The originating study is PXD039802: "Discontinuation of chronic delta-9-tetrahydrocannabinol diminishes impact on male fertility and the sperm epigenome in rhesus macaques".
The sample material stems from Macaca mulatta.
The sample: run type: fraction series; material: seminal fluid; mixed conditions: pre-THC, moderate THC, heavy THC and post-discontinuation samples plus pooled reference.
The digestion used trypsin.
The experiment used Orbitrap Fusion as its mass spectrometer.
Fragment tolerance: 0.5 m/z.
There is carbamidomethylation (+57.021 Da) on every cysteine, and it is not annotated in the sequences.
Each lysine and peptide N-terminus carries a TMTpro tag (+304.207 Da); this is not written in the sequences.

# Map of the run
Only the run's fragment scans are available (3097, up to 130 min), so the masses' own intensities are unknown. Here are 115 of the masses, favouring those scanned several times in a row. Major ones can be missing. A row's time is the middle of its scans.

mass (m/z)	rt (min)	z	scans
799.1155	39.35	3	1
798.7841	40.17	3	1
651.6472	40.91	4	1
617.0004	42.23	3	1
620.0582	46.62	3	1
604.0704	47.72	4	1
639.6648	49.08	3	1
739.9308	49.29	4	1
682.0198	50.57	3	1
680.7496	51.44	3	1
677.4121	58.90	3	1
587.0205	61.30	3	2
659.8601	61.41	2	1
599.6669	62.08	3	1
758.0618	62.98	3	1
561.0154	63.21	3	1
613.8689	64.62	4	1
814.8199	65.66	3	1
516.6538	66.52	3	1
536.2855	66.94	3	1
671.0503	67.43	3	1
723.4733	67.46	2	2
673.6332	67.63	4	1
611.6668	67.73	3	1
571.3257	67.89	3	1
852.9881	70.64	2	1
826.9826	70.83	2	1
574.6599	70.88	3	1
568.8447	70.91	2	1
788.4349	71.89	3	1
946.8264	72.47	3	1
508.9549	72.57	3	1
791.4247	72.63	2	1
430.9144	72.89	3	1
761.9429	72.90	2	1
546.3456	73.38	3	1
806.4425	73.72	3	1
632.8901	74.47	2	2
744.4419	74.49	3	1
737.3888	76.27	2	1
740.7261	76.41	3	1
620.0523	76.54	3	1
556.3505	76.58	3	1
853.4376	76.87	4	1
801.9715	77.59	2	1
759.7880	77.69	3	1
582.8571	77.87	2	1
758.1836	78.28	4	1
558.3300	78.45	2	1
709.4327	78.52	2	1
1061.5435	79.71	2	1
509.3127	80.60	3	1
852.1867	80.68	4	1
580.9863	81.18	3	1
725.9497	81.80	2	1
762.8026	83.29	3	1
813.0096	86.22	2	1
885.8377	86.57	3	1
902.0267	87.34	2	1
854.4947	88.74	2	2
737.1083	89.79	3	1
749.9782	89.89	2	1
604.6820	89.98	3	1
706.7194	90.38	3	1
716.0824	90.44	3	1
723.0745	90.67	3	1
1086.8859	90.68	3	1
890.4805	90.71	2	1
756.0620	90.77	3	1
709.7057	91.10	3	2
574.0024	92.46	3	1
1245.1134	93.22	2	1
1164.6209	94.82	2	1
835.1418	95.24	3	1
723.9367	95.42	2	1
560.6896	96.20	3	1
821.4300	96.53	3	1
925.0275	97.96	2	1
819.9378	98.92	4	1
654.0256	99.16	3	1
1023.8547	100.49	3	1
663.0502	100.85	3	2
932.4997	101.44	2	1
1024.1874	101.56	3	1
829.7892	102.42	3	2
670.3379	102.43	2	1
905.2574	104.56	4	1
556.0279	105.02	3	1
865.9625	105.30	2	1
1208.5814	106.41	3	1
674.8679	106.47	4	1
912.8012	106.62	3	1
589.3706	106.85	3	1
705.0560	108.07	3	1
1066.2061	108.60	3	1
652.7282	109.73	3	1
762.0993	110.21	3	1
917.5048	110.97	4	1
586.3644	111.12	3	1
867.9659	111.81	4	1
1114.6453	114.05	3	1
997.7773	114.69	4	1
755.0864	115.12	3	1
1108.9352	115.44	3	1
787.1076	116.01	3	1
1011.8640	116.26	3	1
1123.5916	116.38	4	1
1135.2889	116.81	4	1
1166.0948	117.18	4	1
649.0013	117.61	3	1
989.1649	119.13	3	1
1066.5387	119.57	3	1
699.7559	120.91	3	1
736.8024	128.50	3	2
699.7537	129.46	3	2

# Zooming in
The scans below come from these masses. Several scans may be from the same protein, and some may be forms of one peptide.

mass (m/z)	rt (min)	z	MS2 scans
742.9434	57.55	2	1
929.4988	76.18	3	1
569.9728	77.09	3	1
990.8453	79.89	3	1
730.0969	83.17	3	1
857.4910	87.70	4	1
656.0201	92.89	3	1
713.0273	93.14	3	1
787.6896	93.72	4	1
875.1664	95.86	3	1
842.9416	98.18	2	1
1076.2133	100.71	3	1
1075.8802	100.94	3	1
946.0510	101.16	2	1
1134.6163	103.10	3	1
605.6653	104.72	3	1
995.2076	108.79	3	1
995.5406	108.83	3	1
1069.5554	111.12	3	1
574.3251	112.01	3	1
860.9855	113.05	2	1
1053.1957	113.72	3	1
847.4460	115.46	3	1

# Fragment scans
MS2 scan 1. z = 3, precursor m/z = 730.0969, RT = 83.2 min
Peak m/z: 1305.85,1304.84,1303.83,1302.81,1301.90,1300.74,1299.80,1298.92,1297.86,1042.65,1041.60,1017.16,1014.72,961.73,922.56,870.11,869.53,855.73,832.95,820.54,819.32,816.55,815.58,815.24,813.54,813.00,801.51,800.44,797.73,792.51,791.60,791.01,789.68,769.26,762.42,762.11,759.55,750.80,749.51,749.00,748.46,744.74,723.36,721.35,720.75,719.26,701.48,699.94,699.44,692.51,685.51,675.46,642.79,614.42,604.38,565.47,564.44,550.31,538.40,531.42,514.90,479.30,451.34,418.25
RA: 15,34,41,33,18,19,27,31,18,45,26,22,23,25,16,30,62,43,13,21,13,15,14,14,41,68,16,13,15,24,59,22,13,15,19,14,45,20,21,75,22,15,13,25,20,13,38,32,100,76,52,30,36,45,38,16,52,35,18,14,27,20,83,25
Match: ELCLHAAQGLVQLK (99%)
From: Polypeptide N-acetylgalactosaminyltransferase (GALNT3, F6R689)
Interpreted peaks:
- 699.44: b10^2
- 451.34: y1
- 692.51: y3
- 749.00: b11^2
- 813.00: b12^2
- 869.53: b13^2
- 791.60: y4
- 564.44: y2
- 614.42: b8^2
- 642.79: b9^2
- 550.31: b7^2
- 675.46: y3-17
- 514.90: b6^2
- 961.73: y6
- 792.51: y4 iso1
- 820.54: b4
- 479.30: b5^2
- 565.47: y2 iso1

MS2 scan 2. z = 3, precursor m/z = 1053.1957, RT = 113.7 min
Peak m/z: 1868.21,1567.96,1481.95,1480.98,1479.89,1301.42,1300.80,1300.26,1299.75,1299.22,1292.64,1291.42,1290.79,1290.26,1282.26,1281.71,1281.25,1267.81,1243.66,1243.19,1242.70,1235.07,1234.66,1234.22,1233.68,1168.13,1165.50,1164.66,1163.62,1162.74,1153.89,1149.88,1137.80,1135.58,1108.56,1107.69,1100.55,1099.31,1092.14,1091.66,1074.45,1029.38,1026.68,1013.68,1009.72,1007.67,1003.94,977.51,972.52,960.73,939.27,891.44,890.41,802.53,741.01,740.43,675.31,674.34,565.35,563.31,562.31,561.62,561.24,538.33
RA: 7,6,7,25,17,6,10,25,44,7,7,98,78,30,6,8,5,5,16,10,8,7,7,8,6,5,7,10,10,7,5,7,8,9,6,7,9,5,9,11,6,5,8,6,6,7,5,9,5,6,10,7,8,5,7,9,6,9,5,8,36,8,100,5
Match: LFGPTSSLCLVSGSGVQWSDTLPECR (90%)
From: Complement decay-accelerating factor (CD55, A0A1D5QPW5)
Interpreted peaks:
- 561.24: y4
- 1291.42: y10
- 1290.26: b22-18^2
- 1479.89: b11
- 1163.62: y9
- 740.43: b11^2
- 674.34: y5
- 977.51: y8
- 890.41: y7
- 1242.70: b21^2
- 1299.22: b22^2
- 1107.69: b8
- 1233.68: b21-18^2
- 1108.56: b8 iso1
- 1267.81: b9
- 565.35: b2
- 802.53: b5-18

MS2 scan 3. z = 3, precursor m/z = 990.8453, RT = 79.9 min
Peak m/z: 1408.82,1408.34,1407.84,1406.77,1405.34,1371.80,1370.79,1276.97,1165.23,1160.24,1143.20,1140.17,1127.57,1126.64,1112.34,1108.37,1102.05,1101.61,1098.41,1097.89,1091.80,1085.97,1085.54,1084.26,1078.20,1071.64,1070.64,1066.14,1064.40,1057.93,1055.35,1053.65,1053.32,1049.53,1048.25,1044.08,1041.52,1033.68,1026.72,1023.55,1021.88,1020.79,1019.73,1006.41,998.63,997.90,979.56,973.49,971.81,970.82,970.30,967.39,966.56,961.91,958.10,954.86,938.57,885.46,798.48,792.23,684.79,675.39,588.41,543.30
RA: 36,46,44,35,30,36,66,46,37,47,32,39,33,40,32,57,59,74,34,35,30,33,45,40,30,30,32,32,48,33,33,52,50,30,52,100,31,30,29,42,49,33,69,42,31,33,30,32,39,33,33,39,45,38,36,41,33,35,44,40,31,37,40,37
Match: no confident match

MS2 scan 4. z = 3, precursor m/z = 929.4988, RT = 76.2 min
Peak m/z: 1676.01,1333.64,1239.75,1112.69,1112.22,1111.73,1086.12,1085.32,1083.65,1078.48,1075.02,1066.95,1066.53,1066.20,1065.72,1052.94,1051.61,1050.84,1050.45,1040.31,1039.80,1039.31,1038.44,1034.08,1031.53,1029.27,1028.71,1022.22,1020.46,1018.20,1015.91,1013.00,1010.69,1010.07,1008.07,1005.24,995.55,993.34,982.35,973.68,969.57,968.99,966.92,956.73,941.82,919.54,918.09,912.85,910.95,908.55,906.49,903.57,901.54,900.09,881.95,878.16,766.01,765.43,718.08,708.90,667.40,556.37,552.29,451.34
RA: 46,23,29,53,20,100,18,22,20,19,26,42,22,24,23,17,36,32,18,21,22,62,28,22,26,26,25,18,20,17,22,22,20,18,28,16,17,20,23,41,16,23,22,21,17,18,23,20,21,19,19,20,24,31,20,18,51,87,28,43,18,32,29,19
Match: QGASGGNTQEVTLQPGEYITK (90%)
From: Jacalin-type lectin domain-containing protein (EGK_12399, G7NP48)
Interpreted peaks:
- 1111.73: y7
- 765.43: b13-18^2
- 1676.01: b14
- 708.90: b12-18^2
- 556.37: y7^2
- 1239.75: y8
- 552.29: y2
- 718.08: b12^2
- 1333.64: b11
- 1013.00: y15^2
- 451.34: y1
- 906.49: b16-18^2
- 667.40: b11^2
- 878.16: b15-18^2

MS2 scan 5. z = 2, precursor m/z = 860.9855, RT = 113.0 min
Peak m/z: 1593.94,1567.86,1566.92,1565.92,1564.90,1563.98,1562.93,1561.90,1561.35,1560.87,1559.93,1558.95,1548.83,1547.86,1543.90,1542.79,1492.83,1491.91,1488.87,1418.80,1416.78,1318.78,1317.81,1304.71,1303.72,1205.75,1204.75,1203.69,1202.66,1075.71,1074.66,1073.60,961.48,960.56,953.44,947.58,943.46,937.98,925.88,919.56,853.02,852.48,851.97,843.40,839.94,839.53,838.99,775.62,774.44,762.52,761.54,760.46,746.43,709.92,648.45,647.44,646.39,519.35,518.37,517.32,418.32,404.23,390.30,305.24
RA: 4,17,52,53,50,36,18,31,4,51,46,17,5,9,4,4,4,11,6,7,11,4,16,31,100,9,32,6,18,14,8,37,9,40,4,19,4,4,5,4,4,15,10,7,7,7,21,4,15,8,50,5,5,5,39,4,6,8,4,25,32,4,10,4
Match: ITEIWQELTQR (99%)
From: Superoxide dismutase [Cu-Zn] (SOD3, F7H9D9)
Interpreted peaks:
- 1303.72: y10
- 761.54: b4
- 960.56: y7
- 648.45: b3
- 1073.60: y8
- 1204.75: b7
- 418.32: b1
- 1304.71: y10 iso1
- 517.32: y4
- 947.58: b5
- 1202.66: y9
- 1317.81: b8
- 774.44: y6
- 1075.71: b6
- 390.30: a1
- 851.97: precursor-18^2
- 1205.75: b7 iso1
- 961.48: y7 iso1
- 762.52: b4 iso1
- 1074.66: y8 iso1
- 519.35: b2
- 1418.80: b9
- 646.39: y5
- 1203.69: y9 iso1
- 404.23: y3
- 919.56: a5
- 518.37: y4 iso1
- 943.46: y7-17
- 1318.78: b8 iso1
- 775.62: y6 iso1

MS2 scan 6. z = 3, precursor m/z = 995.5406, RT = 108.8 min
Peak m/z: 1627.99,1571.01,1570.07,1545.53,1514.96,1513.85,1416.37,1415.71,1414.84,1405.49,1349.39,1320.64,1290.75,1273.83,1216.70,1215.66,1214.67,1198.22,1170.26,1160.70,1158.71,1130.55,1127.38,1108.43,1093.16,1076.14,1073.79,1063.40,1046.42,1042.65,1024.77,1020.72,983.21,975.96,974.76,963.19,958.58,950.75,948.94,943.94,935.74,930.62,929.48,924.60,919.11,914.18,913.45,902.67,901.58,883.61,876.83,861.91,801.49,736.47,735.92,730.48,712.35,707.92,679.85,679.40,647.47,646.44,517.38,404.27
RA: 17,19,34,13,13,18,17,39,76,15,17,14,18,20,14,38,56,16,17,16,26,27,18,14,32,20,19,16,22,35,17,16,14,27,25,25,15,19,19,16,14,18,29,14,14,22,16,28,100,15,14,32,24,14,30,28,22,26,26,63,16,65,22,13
Match: VIEPSAPCQALVSIGDLQATFHGIR selected as M+1 (98%)
From: Protein phosphatase 6 regulatory subunit 1 (PPP6R1, F7AF94)
Interpreted peaks:
- 901.58: b6
- 1414.84: y13
- 646.44: b3
- 679.40: b10^2
- 1214.67: y11
- 1415.71: y13 iso1
- 1215.66: y11 iso1
- 1042.65: y9
- 1570.07: b12
- 929.48: y8
- 902.67: b6 iso1
- 730.48: y6
- 707.92: y13^2
- 1158.71: b8
- 801.49: y7
- 517.38: b2
- 1571.01: b12 iso1
- 1513.85: y14
- 1290.75: y24^2
- 930.62: y8 iso1
- 1160.70: y22-18^2
- 647.47: b3 iso1
- 1405.49: b24^2
- 883.61: b6-18
- 404.27: b1
- 1514.96: y14 iso1

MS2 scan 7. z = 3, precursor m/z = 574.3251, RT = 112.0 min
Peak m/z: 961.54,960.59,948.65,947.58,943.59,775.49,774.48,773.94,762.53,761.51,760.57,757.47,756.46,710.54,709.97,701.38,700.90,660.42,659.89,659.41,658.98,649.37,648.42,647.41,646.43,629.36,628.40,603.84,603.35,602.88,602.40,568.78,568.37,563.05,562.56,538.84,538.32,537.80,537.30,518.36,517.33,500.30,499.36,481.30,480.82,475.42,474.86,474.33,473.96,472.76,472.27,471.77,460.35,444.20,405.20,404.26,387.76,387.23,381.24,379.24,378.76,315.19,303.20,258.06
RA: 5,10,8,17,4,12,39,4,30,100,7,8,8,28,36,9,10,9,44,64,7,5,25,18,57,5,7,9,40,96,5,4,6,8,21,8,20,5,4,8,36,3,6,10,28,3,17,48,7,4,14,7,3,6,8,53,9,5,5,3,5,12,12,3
The same neutral mass as scan 5, at another charge. Recurring here: scan 5's b3, b4, b5, y3, y4, y5, y6 and y7.
Match: ITEIWQELTQR (99%)
From: Superoxide dismutase [Cu-Zn] (SOD3, F7H9D9)
Interpreted peaks:
- 761.51: b4
- 602.88: b7^2
- 659.41: b8^2
- 646.43: y5
- 404.26: y3
- 474.33: b5^2
- 774.48: y6
- 517.33: y4
- 709.97: b9^2
- 762.53: b4 iso1
- 480.82: y7^2
- 648.42: b3
- 538.32: b6^2
- 647.41: y5 iso1
- 947.58: b5
- 775.49: y6 iso1
- 303.20: y2
- 700.90: b9-18^2
- 960.59: y7
- 387.76: y6^2
- 405.20: y3 iso1
- 948.65: b5 iso1
- 518.36: y4 iso1
- 756.46: y6-18
- 628.40: y5-18
- 499.36: y4-18
- 387.23: y3-17
- 961.54: y7 iso1
- 649.37: b3 iso1
- 537.30: y8^2
- 773.94: b10^2

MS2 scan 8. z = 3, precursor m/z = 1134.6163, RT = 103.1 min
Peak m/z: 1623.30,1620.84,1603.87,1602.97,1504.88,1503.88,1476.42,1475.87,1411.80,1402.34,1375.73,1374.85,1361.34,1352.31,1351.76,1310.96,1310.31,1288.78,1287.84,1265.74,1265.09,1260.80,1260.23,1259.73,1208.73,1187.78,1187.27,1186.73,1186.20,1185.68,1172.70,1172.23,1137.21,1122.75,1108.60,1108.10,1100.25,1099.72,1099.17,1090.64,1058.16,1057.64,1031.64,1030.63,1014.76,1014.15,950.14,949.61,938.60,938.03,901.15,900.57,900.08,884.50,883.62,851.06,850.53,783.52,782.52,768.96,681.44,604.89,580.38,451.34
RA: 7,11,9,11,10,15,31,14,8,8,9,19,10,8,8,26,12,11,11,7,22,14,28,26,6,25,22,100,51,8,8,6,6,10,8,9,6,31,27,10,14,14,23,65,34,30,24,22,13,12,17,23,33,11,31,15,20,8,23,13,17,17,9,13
Match: IKWGDAGAEYVVESTGVFTTTEK selected as M+1 (99%)
From: Glyceraldehyde-3-phosphate dehydrogenase (GAPDH, I2CWU4)
Interpreted peaks:
- 1186.73: y8
- 1030.63: y6
- 1186.20: b17^2
- 900.08: b11^2
- 883.62: y5
- 1014.15: b13^2
- 1099.17: b15-18^2
- 1259.73: b18^2
- 782.52: y4
- 1031.64: y6 iso1
- 949.61: b12^2
- 850.53: b2 or b10^2
- 1374.85: y10
- 604.89: b5^2
- 681.44: y3
- 1503.88: y11
- 1057.64: b14^2
- 1475.87: b22^2
- 451.34: y1
- 768.96: b9^2
- 1310.31: b19^2
- 1602.97: y12
- 884.50: y5 iso1
- 1287.84: y9
- 1288.78: y9 iso1
- 1504.88: y11 iso1
- 1375.73: y10 iso1
- 580.38: y2
- 1603.87: y12 iso1
- 1108.10: b15^2
- 783.52: y4 iso1
- 1351.76: b20-18^2
- 1402.34: b21-18^2
- 1208.73: b5

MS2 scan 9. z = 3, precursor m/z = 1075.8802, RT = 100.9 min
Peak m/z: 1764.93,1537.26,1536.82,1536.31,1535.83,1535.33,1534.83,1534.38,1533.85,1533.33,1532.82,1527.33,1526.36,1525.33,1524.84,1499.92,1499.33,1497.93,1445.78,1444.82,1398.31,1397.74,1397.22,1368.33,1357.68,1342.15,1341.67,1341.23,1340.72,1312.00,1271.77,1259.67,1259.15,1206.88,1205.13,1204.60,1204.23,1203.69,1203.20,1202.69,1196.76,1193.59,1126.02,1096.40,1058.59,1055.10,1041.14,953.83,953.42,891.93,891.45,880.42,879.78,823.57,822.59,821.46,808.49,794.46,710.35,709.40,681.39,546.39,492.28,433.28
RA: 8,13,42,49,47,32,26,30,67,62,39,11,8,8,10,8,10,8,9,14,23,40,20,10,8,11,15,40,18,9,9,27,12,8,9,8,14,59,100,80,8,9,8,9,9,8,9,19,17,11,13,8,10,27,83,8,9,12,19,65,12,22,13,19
Match: QLYIPQSYFPVGTVVEYECRPGYR (90%)
From: Complement decay-accelerating factor (CD55, A0A1D5QPW5)
Interpreted peaks:
- 822.59: b4
- 1202.69: y20^2
- 709.40: b3
- 823.57: b4 iso1
- 546.39: b2
- 1397.22: y23^2
- 433.28: b1
- 710.35: b3 iso1
- 1340.72: y22^2
- 1444.82: b9 or b22^2
- 492.28: y4
- 1259.15: y21^2
- 794.46: a4
- 681.39: a3
- 891.93: y15^2
- 1524.84: b10-17
- 1193.59: y20-18^2
- 808.49: y6
- 1764.93: y15-17

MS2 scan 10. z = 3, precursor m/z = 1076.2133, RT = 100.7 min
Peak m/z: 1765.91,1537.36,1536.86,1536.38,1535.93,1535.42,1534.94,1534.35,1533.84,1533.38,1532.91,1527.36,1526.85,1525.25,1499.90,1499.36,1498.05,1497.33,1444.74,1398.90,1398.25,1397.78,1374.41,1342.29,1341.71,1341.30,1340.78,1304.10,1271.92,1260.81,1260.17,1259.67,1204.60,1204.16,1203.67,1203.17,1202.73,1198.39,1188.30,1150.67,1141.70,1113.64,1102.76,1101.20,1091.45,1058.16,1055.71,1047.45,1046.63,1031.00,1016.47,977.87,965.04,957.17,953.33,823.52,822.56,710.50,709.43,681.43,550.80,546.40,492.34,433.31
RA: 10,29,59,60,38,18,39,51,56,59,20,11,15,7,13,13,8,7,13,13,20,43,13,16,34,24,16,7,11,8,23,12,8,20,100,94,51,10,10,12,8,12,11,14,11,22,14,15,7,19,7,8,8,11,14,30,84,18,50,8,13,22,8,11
Match: QLYIPQSYFPVGTVVEYECRPGYR selected as M+1 (35%); else QLYIPQ(+0.98)SYFPVGTVVEYECRPGYR (20%); else none of these (45%)
A deamidated peptide is hard to tell from a heavier isotope of the unmodified one.
From: Complement decay-accelerating factor (CD55, A0A1D5QPW5), if the peptide is right
Interpreted peaks for the leading candidate:
- 822.56: b4
- 1202.73: y20^2
- 709.43: b3
- 823.52: b4 iso1
- 546.40: b2
- 710.50: b3 iso1
- 1340.78: y22^2
- 1047.45: b6
- 550.80: y8^2
- 1444.74: b9 or b22^2
- 433.31: b1
- 965.04: y16^2
- 681.43: a3
- 492.34: y4
- 1046.63: y17^2

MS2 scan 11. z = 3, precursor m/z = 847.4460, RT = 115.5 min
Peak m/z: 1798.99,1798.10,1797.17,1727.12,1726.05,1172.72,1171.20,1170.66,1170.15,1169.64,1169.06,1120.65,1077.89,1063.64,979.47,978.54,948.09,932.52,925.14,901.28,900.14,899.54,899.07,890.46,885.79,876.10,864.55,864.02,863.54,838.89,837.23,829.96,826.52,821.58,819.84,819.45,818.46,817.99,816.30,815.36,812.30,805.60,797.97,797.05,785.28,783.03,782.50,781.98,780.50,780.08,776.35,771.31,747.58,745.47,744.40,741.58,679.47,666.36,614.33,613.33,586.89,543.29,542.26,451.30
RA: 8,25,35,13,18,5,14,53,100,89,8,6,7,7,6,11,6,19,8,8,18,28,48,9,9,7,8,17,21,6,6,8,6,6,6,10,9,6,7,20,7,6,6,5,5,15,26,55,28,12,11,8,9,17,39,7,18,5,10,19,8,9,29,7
Match: IVGNSGLNIYNLYAPCAGGVPS (60%); else none of these (40%)
From: Carboxypeptidase (CTSA, F7G1E1), if the peptide is right
Interpreted peaks:
- 1169.64: b20^2
- 781.98: b12^2
- 899.07: b14^2
- 744.40: y8
- 1797.17: b14
- 1798.10: b14 iso1
- 863.54: b13^2
- 815.36: y9
- 1726.05: b13
- 745.47: y8 iso1
- 1727.12: b13 iso1
- 978.54: y10
- 747.58: a5
- 586.89: b9^2
- 816.30: y9 iso1
- 979.47: y10 iso1
- 1172.72: b9

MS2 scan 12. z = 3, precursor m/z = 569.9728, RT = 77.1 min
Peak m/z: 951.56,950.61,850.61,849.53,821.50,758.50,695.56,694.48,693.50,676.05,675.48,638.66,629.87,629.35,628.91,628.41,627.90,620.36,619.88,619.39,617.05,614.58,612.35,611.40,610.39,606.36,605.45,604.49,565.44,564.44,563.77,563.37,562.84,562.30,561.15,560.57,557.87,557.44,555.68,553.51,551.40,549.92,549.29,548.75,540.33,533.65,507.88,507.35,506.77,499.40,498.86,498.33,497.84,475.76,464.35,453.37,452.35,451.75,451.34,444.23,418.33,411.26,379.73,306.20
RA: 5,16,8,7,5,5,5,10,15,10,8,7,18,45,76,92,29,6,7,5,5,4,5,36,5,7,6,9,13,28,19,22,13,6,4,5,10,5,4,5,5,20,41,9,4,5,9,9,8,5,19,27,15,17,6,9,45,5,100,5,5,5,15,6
Match: WSTAAEFCK (98%)
From: Complement decay-accelerating factor (CD55, A0A1D5QPW5)
Interpreted peaks:
- 451.34: y1
- 549.29: b7^2
- 611.40: y2
- 475.76: b6^2
- 950.61: b6
- 379.73: y3^2
- 821.50: b5
- 758.50: y3
- 951.56: b6 iso1
- 612.35: y2 iso1
- 444.23: y4^2
- 411.26: b5^2

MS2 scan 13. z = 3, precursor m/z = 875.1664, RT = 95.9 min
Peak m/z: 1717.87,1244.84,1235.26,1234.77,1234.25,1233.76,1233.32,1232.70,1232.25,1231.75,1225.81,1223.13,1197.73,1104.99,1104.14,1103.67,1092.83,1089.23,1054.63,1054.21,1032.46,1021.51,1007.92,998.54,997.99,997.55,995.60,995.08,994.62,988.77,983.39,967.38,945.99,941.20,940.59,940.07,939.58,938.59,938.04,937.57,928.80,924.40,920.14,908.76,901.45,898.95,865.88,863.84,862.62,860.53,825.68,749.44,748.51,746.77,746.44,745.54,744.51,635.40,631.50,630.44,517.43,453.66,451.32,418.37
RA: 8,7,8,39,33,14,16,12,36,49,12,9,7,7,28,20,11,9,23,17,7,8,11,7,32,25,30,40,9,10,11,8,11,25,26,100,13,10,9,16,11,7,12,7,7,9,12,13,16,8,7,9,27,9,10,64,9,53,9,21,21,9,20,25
Match: LVIN(+0.98)GSPITIFQERDPSK (75%); else LVINGSPITIFQ(+0.98)ERDPSK (5%); else none of these (20%)
The doubt is over which residue is modified.
From: Glyceraldehyde-3-phosphate dehydrogenase (GAPDH, I2CWU4), if the peptide is right
Interpreted peaks for the leading candidate:
- 940.07: y14^2
- 745.54: b4
- 635.40: y3
- 995.08: b15^2
- 997.99: y15^2
- 418.37: b1
- 517.43: b2
- 630.44: b3
- 1103.67: y17^2
- 451.32: y1
- 1054.21: y16^2
- 937.57: b14^2
- 928.80: b14-18^2
- 988.77: y15-18^2
- 746.44: b4 iso1
- 631.50: b3 iso1

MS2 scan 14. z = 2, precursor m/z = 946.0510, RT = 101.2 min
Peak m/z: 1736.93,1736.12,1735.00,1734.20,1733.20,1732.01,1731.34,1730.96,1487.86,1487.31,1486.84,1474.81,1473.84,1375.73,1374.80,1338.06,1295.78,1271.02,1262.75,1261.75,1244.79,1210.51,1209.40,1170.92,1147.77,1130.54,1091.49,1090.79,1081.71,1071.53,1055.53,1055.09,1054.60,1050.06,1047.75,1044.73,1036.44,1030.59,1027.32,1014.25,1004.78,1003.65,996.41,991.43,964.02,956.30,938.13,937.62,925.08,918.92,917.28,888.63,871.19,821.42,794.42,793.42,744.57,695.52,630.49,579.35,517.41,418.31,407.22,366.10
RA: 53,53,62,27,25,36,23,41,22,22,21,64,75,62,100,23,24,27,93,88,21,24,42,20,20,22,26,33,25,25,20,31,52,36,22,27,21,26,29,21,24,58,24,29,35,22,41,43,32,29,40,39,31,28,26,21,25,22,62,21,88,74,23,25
Match: LVINGSPITIFQER (99%)
From: Glyceraldehyde-3-phosphate dehydrogenase (GAPDH, I2CWU4)
Interpreted peaks:
- 1374.80: y12
- 517.41: b2
- 1261.75: y11
- 1473.84: y13
- 418.31: b1
- 1474.81: y13 iso1
- 630.49: b3
- 1375.73: y12 iso1
- 1003.65: y8
- 888.63: b6
- 1090.79: y9
- 1081.71: b8-17
- 744.57: b4
- 1004.78: y8 iso1
- 1295.78: b10-17
- 1130.54: y10-17
- 579.35: y4
- 793.42: y6
- 1147.77: y10

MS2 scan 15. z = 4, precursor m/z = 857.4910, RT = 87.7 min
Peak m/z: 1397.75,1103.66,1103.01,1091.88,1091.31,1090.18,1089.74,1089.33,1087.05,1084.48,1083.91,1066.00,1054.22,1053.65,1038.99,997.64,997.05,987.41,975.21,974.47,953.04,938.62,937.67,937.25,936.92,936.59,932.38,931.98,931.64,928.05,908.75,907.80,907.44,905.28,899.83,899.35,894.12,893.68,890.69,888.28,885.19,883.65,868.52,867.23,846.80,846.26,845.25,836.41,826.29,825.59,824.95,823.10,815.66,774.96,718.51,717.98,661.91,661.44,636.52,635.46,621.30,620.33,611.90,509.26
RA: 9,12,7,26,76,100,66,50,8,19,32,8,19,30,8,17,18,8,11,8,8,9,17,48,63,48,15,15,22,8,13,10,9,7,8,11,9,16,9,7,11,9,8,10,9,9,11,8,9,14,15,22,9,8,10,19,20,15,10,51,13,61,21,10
Match: AEN(+0.98)GKLVINGSPITIFQERDPSK (80%); else none of these (20%)
From: Glyceraldehyde-3-phosphate dehydrogenase (GAPDH, I2CWU4), if the peptide is right
Interpreted peaks:
- 936.92: y20^3
- 620.33: b3
- 635.46: y3
- 1053.65: y16^2
- 611.90: b6^2
- 717.98: b8^2
- 997.05: y15^2
- 661.44: b7^2
- 621.30: b3 iso1
- 975.21: y21^3
- 636.52: y3 iso1
- 774.96: b9^2
- 1103.01: y17^2

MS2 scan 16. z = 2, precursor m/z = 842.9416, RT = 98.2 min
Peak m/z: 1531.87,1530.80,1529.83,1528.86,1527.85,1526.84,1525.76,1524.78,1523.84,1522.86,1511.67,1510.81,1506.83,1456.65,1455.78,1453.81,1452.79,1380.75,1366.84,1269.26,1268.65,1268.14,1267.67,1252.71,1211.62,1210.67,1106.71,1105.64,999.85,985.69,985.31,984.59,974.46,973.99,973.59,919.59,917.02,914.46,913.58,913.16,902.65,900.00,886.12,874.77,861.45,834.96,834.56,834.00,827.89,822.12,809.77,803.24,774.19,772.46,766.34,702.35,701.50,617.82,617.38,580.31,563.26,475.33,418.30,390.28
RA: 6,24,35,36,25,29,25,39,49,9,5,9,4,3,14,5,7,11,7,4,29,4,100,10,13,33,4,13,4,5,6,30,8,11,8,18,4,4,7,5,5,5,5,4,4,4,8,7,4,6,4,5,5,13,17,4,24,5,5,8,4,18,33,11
Match: LGPEAFWFNSGR (99%)
From: alpha-1,2-Mannosidase (MAN1C1, A0A5K1V073)
Interpreted peaks:
- 1267.67: y11
- 1210.67: y10
- 418.30: b1
- 984.59: y8
- 701.50: b4
- 475.33: b2
- 919.59: b6
- 766.34: y6
- 772.46: b5
- 1211.62: y10 iso1
- 1105.64: b7
- 390.28: a1
- 1252.71: b8
- 1510.81: b11
- 580.31: y5
- 913.58: y7
- 834.00: precursor-18^2
- 1366.84: b9
- 1453.81: b10
- 1511.67: b11 iso1
- 1106.71: b7 iso1
- 914.46: y7 iso1
- 702.35: b4 iso1
- 563.26: y5-17

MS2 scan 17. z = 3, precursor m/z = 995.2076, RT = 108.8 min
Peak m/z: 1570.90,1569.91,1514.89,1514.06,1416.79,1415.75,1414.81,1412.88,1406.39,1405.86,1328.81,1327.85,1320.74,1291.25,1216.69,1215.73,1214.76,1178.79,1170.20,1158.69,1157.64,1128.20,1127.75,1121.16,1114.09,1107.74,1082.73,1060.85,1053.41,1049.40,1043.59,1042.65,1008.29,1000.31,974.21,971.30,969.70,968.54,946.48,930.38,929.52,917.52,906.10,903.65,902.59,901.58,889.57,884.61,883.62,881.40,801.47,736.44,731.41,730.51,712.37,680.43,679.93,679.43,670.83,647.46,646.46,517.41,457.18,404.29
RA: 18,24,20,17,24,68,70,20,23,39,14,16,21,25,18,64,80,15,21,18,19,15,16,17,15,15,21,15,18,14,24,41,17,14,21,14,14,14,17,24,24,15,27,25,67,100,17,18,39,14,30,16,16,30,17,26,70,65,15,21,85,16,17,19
Match: VIEPSAPCQALVSIGDLQATFHGIR (99%)
From: Protein phosphatase 6 regulatory subunit 1 (PPP6R1, F7AF94)
Interpreted peaks:
- 901.58: b6
- 646.46: b3
- 1214.76: y11
- 1414.81: y13
- 1415.75: y13 iso1
- 902.59: b6 iso1
- 679.43: b10^2
- 1215.73: y11 iso1
- 1042.65: y9
- 883.62: b6-18
- 801.47: y7
- 730.51: y6
- 1043.59: y9 iso1
- 929.52: y8
- 1569.91: b12
- 647.46: b3 iso1
- 404.29: b1
- 1157.64: y10
- 1570.90: b12 iso1
- 884.61: b6-18 iso1
- 1121.16: y21^2
- 731.41: y6 iso1
- 517.41: b2
- 1127.75: b19^2
- 1327.85: y12
- 1328.81: y12 iso1

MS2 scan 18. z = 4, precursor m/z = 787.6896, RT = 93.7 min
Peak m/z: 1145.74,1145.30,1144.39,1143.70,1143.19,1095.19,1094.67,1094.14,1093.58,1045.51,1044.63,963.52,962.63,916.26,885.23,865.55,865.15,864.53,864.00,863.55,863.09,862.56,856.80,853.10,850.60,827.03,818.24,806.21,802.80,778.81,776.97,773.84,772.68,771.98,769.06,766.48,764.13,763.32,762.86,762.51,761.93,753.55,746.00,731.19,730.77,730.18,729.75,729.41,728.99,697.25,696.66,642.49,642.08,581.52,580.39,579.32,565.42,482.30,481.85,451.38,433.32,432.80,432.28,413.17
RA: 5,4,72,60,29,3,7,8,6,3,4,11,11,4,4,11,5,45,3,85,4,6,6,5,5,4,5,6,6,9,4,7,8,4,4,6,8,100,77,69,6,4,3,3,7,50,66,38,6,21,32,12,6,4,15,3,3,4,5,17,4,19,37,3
Match: KLGQSLDCNAEVYVVPWEK (90%)
From: Cystatin kininogen-type domain-containing protein (KNG1, G7MK69)
Interpreted peaks:
- 863.55: y4
- 762.86: y10^2
- 432.28: y4^2
- 1143.19: b15^2
- 451.38: y1
- 580.39: y2
- 962.63: y5
- 766.48: y3
- 850.60: b2
- 581.52: y2 iso1

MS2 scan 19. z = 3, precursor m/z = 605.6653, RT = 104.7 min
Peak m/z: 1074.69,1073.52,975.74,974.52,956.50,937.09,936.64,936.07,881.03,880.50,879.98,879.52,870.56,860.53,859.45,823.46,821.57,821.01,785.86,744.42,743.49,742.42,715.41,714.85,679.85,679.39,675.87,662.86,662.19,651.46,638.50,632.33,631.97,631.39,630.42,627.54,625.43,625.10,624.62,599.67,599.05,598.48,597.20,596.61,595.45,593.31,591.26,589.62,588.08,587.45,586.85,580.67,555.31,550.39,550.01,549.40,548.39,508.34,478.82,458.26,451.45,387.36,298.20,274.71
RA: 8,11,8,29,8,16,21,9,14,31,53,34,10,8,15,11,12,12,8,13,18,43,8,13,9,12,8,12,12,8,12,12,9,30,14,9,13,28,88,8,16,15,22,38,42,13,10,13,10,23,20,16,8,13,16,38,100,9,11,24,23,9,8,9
Match: YYIDDVFHALVR (99%)
From: small monomeric GTPase (RIT1, F6WZ38)
Interpreted peaks:
- 742.42: y6
- 595.45: y5
- 631.39: b2
- 974.52: b5
- 458.26: y4
- 743.49: y6 iso1
- 859.45: b4
- 593.31: y10^2
- 714.85: b9^2
- 679.39: b8^2
- 821.01: b11^2
- 1073.52: b6
- 478.82: y8^2
- 387.36: y3
- 1074.69: b6 iso1
- 860.53: b4 iso1
- 298.20: y5^2

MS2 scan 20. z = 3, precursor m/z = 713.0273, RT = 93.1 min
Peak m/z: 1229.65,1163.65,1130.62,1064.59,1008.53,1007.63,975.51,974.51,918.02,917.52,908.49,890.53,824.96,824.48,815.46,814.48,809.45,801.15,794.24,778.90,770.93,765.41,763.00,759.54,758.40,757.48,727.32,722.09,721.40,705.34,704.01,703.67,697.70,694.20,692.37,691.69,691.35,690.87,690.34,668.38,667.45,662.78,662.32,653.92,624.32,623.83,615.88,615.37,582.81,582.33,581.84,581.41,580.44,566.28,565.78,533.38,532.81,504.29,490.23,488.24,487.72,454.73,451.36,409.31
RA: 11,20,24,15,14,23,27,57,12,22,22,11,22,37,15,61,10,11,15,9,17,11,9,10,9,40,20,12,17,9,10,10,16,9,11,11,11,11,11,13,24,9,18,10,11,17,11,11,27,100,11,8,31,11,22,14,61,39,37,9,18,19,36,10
Match: LACCVVGVCGPGLWER (99%)
From: Superoxide dismutase [Cu-Zn] (SOD3, F7H9D9)
Interpreted peaks:
- 582.33: b8^2
- 532.81: b7^2
- 814.48: y7
- 974.51: y8
- 757.48: y6
- 504.29: b6^2
- 824.48: b13^2
- 490.23: y3
- 975.51: y8 iso1
- 1130.62: y10
- 1007.63: b6
- 565.78: y10^2
- 908.49: b5
- 917.52: b14^2
- 1163.65: b8
- 662.32: b9^2
- 487.72: y8^2
- 815.46: y7 iso1
- 1064.59: b7
- 1008.53: b6 iso1
- 615.37: y11^2
- 890.53: b5-18
- 1229.65: y11
- 690.87: b10^2
- 809.45: b4
- 758.40: y6 iso1

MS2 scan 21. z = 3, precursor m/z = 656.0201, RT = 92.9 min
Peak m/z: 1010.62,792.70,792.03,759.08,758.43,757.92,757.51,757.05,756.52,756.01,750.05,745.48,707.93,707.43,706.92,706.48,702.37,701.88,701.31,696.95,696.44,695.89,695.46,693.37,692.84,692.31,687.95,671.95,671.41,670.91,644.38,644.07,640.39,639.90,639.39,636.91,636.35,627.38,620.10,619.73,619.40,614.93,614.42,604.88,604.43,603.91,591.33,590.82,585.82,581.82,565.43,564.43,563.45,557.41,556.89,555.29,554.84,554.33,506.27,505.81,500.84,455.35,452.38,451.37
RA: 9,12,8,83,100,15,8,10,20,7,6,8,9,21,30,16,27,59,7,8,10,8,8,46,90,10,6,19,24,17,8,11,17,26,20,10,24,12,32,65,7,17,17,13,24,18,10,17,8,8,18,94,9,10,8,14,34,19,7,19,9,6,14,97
Match: EYWQVCTMLK (90%)
From: Vanin 2 (VNN2, A0A5F7ZPM4)
Interpreted peaks:
- 758.43: b9^2
- 451.37: y1
- 564.43: y2
- 692.84: b8-18^2
- 701.88: b8^2
- 636.35: b7^2
- 505.81: b5^2
- 565.43: y2 iso1
- 452.38: y1 iso1
- 1010.62: b5
- 695.46: y3
- 585.82: b6^2

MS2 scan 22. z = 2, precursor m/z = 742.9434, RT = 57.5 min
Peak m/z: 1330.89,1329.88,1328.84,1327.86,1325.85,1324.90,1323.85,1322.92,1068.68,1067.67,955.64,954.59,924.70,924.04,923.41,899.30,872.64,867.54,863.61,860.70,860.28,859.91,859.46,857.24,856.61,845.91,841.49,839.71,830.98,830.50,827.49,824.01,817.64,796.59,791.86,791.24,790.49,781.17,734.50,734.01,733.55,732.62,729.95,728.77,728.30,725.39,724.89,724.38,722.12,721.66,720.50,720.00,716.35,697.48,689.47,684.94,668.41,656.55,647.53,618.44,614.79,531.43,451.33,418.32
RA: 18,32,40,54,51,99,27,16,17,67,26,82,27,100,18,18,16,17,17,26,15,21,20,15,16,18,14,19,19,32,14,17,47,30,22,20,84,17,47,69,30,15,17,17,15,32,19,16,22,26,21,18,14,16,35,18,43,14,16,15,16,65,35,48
Match: LISAQGCK (99%)
From: Sodium/potassium-transporting ATPase subunit alpha (EGK_01498, A0A8J8YDU7)
Interpreted peaks:
- 954.59: y6
- 734.01: precursor-18^2
- 1067.67: y7
- 531.43: b2
- 418.32: b1
- 817.64: b5
- 668.41: y3
- 451.33: y1
- 689.47: b4
- 796.59: y4
- 955.64: y6 iso1
- 867.54: y5
- 1068.68: y7 iso1
- 856.61: b6-18
- 618.44: b3

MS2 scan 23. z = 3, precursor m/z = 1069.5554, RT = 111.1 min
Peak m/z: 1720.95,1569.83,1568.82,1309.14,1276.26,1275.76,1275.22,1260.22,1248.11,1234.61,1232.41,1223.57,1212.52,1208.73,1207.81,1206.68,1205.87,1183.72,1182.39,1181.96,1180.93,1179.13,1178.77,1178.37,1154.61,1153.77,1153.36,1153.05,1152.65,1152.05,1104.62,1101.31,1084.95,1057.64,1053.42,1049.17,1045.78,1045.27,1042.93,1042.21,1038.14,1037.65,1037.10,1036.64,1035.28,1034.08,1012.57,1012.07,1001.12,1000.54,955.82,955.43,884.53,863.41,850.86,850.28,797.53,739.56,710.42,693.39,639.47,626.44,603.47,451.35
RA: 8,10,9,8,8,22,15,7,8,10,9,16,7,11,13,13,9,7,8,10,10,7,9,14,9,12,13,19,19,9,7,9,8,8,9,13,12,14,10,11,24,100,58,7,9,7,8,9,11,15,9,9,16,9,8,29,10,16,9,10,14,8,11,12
Match: ALHIPEQLPQWDM(+15.99)CNFLVNLQYR selected as M+1 (35%); else none of these (65%)
From: Carboxypeptidase (CTSA, F7G1E1), if the peptide is right
Interpreted peaks:
- 1275.76: a9
- 739.56: b4
- 1000.54: y15^2
- 1207.81: b17^2
- 1206.68: b8
- 693.39: y5
- 1178.77: a8
- 1248.11: b18-18^2
- 626.44: b3

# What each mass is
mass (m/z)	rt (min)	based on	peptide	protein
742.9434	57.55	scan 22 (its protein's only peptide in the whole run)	LISAQGCK	Sodium/potassium-transporting ATPase subunit alpha (A0A8J8YDU7) (rests on one peptide)
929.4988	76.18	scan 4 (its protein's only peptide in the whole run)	QGASGGNTQEVTLQPGEYITK	Jacalin-type lectin domain-containing protein (G7NP48) (rests on one peptide)
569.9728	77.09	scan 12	WSTAAEFCK	CD55
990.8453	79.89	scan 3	not assigned	-
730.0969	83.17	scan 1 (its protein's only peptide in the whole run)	ELCLHAAQGLVQLK	GALNT3 (rests on one peptide)
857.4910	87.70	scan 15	AEN(+0.98)GKLVINGSPITIFQERDPSK (uncertain)	GAPDH, if the peptide is right
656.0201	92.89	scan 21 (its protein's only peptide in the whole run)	EYWQVCTMLK	VNN2 (rests on one peptide)
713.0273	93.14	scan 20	LACCVVGVCGPGLWER	SOD3
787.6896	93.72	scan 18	KLGQSLDCNAEVYVVPWEK	KNG1
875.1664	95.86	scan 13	LVIN(+0.98)GSPITIFQERDPSK (uncertain)	GAPDH, if the peptide is right
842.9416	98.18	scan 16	LGPEAFWFNSGR	MAN1C1
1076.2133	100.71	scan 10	QLYIPQSYFPVGTVVEYECRPGYR selected as M+1 (only a guess)	CD55, if the peptide is right
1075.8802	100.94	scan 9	QLYIPQSYFPVGTVVEYECRPGYR	CD55
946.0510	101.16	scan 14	LVINGSPITIFQER	GAPDH
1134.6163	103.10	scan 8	IKWGDAGAEYVVESTGVFTTTEK selected as M+1	GAPDH
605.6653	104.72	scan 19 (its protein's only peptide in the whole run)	YYIDDVFHALVR	RIT1 (rests on one peptide)
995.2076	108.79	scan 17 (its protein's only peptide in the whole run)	VIEPSAPCQALVSIGDLQATFHGIR	PPP6R1 (rests on one peptide)
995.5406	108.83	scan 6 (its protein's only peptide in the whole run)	VIEPSAPCQALVSIGDLQATFHGIR selected as M+1	PPP6R1 (rests on one peptide)
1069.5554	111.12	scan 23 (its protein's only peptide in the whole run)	ALHIPEQLPQWDM(+15.99)CNFLVNLQYR selected as M+1 (only a guess)	CTSA, if the peptide is right (rests on one peptide)
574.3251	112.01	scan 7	ITEIWQELTQR	SOD3
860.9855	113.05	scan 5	ITEIWQELTQR	SOD3
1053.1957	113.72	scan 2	LFGPTSSLCLVSGSGVQWSDTLPECR	CD55
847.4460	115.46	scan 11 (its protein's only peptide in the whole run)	IVGNSGLNIYNLYAPCAGGVPS (uncertain)	CTSA, if the peptide is right (rests on one peptide)

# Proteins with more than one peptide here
- Scans 2, 9 and 12: 3 peptides of Complement decay-accelerating factor (CD55, A0A1D5QPW5). These scans cover residues 106-129, 146-154 and 191-216 of its 566 residues. Scan 10 may belong here too.
- Scans 5, 7 and 20: 2 peptides of Superoxide dismutase [Cu-Zn] (SOD3, F7H9D9). These scans cover residues 42-52 and 205-220 of its 240 residues.
- Scans 8 and 14: 2 peptides of Glyceraldehyde-3-phosphate dehydrogenase (GAPDH, I2CWU4). These scans cover residues 67-80 and 85-107 of its 335 residues. Scans 13 and 15 may belong here too.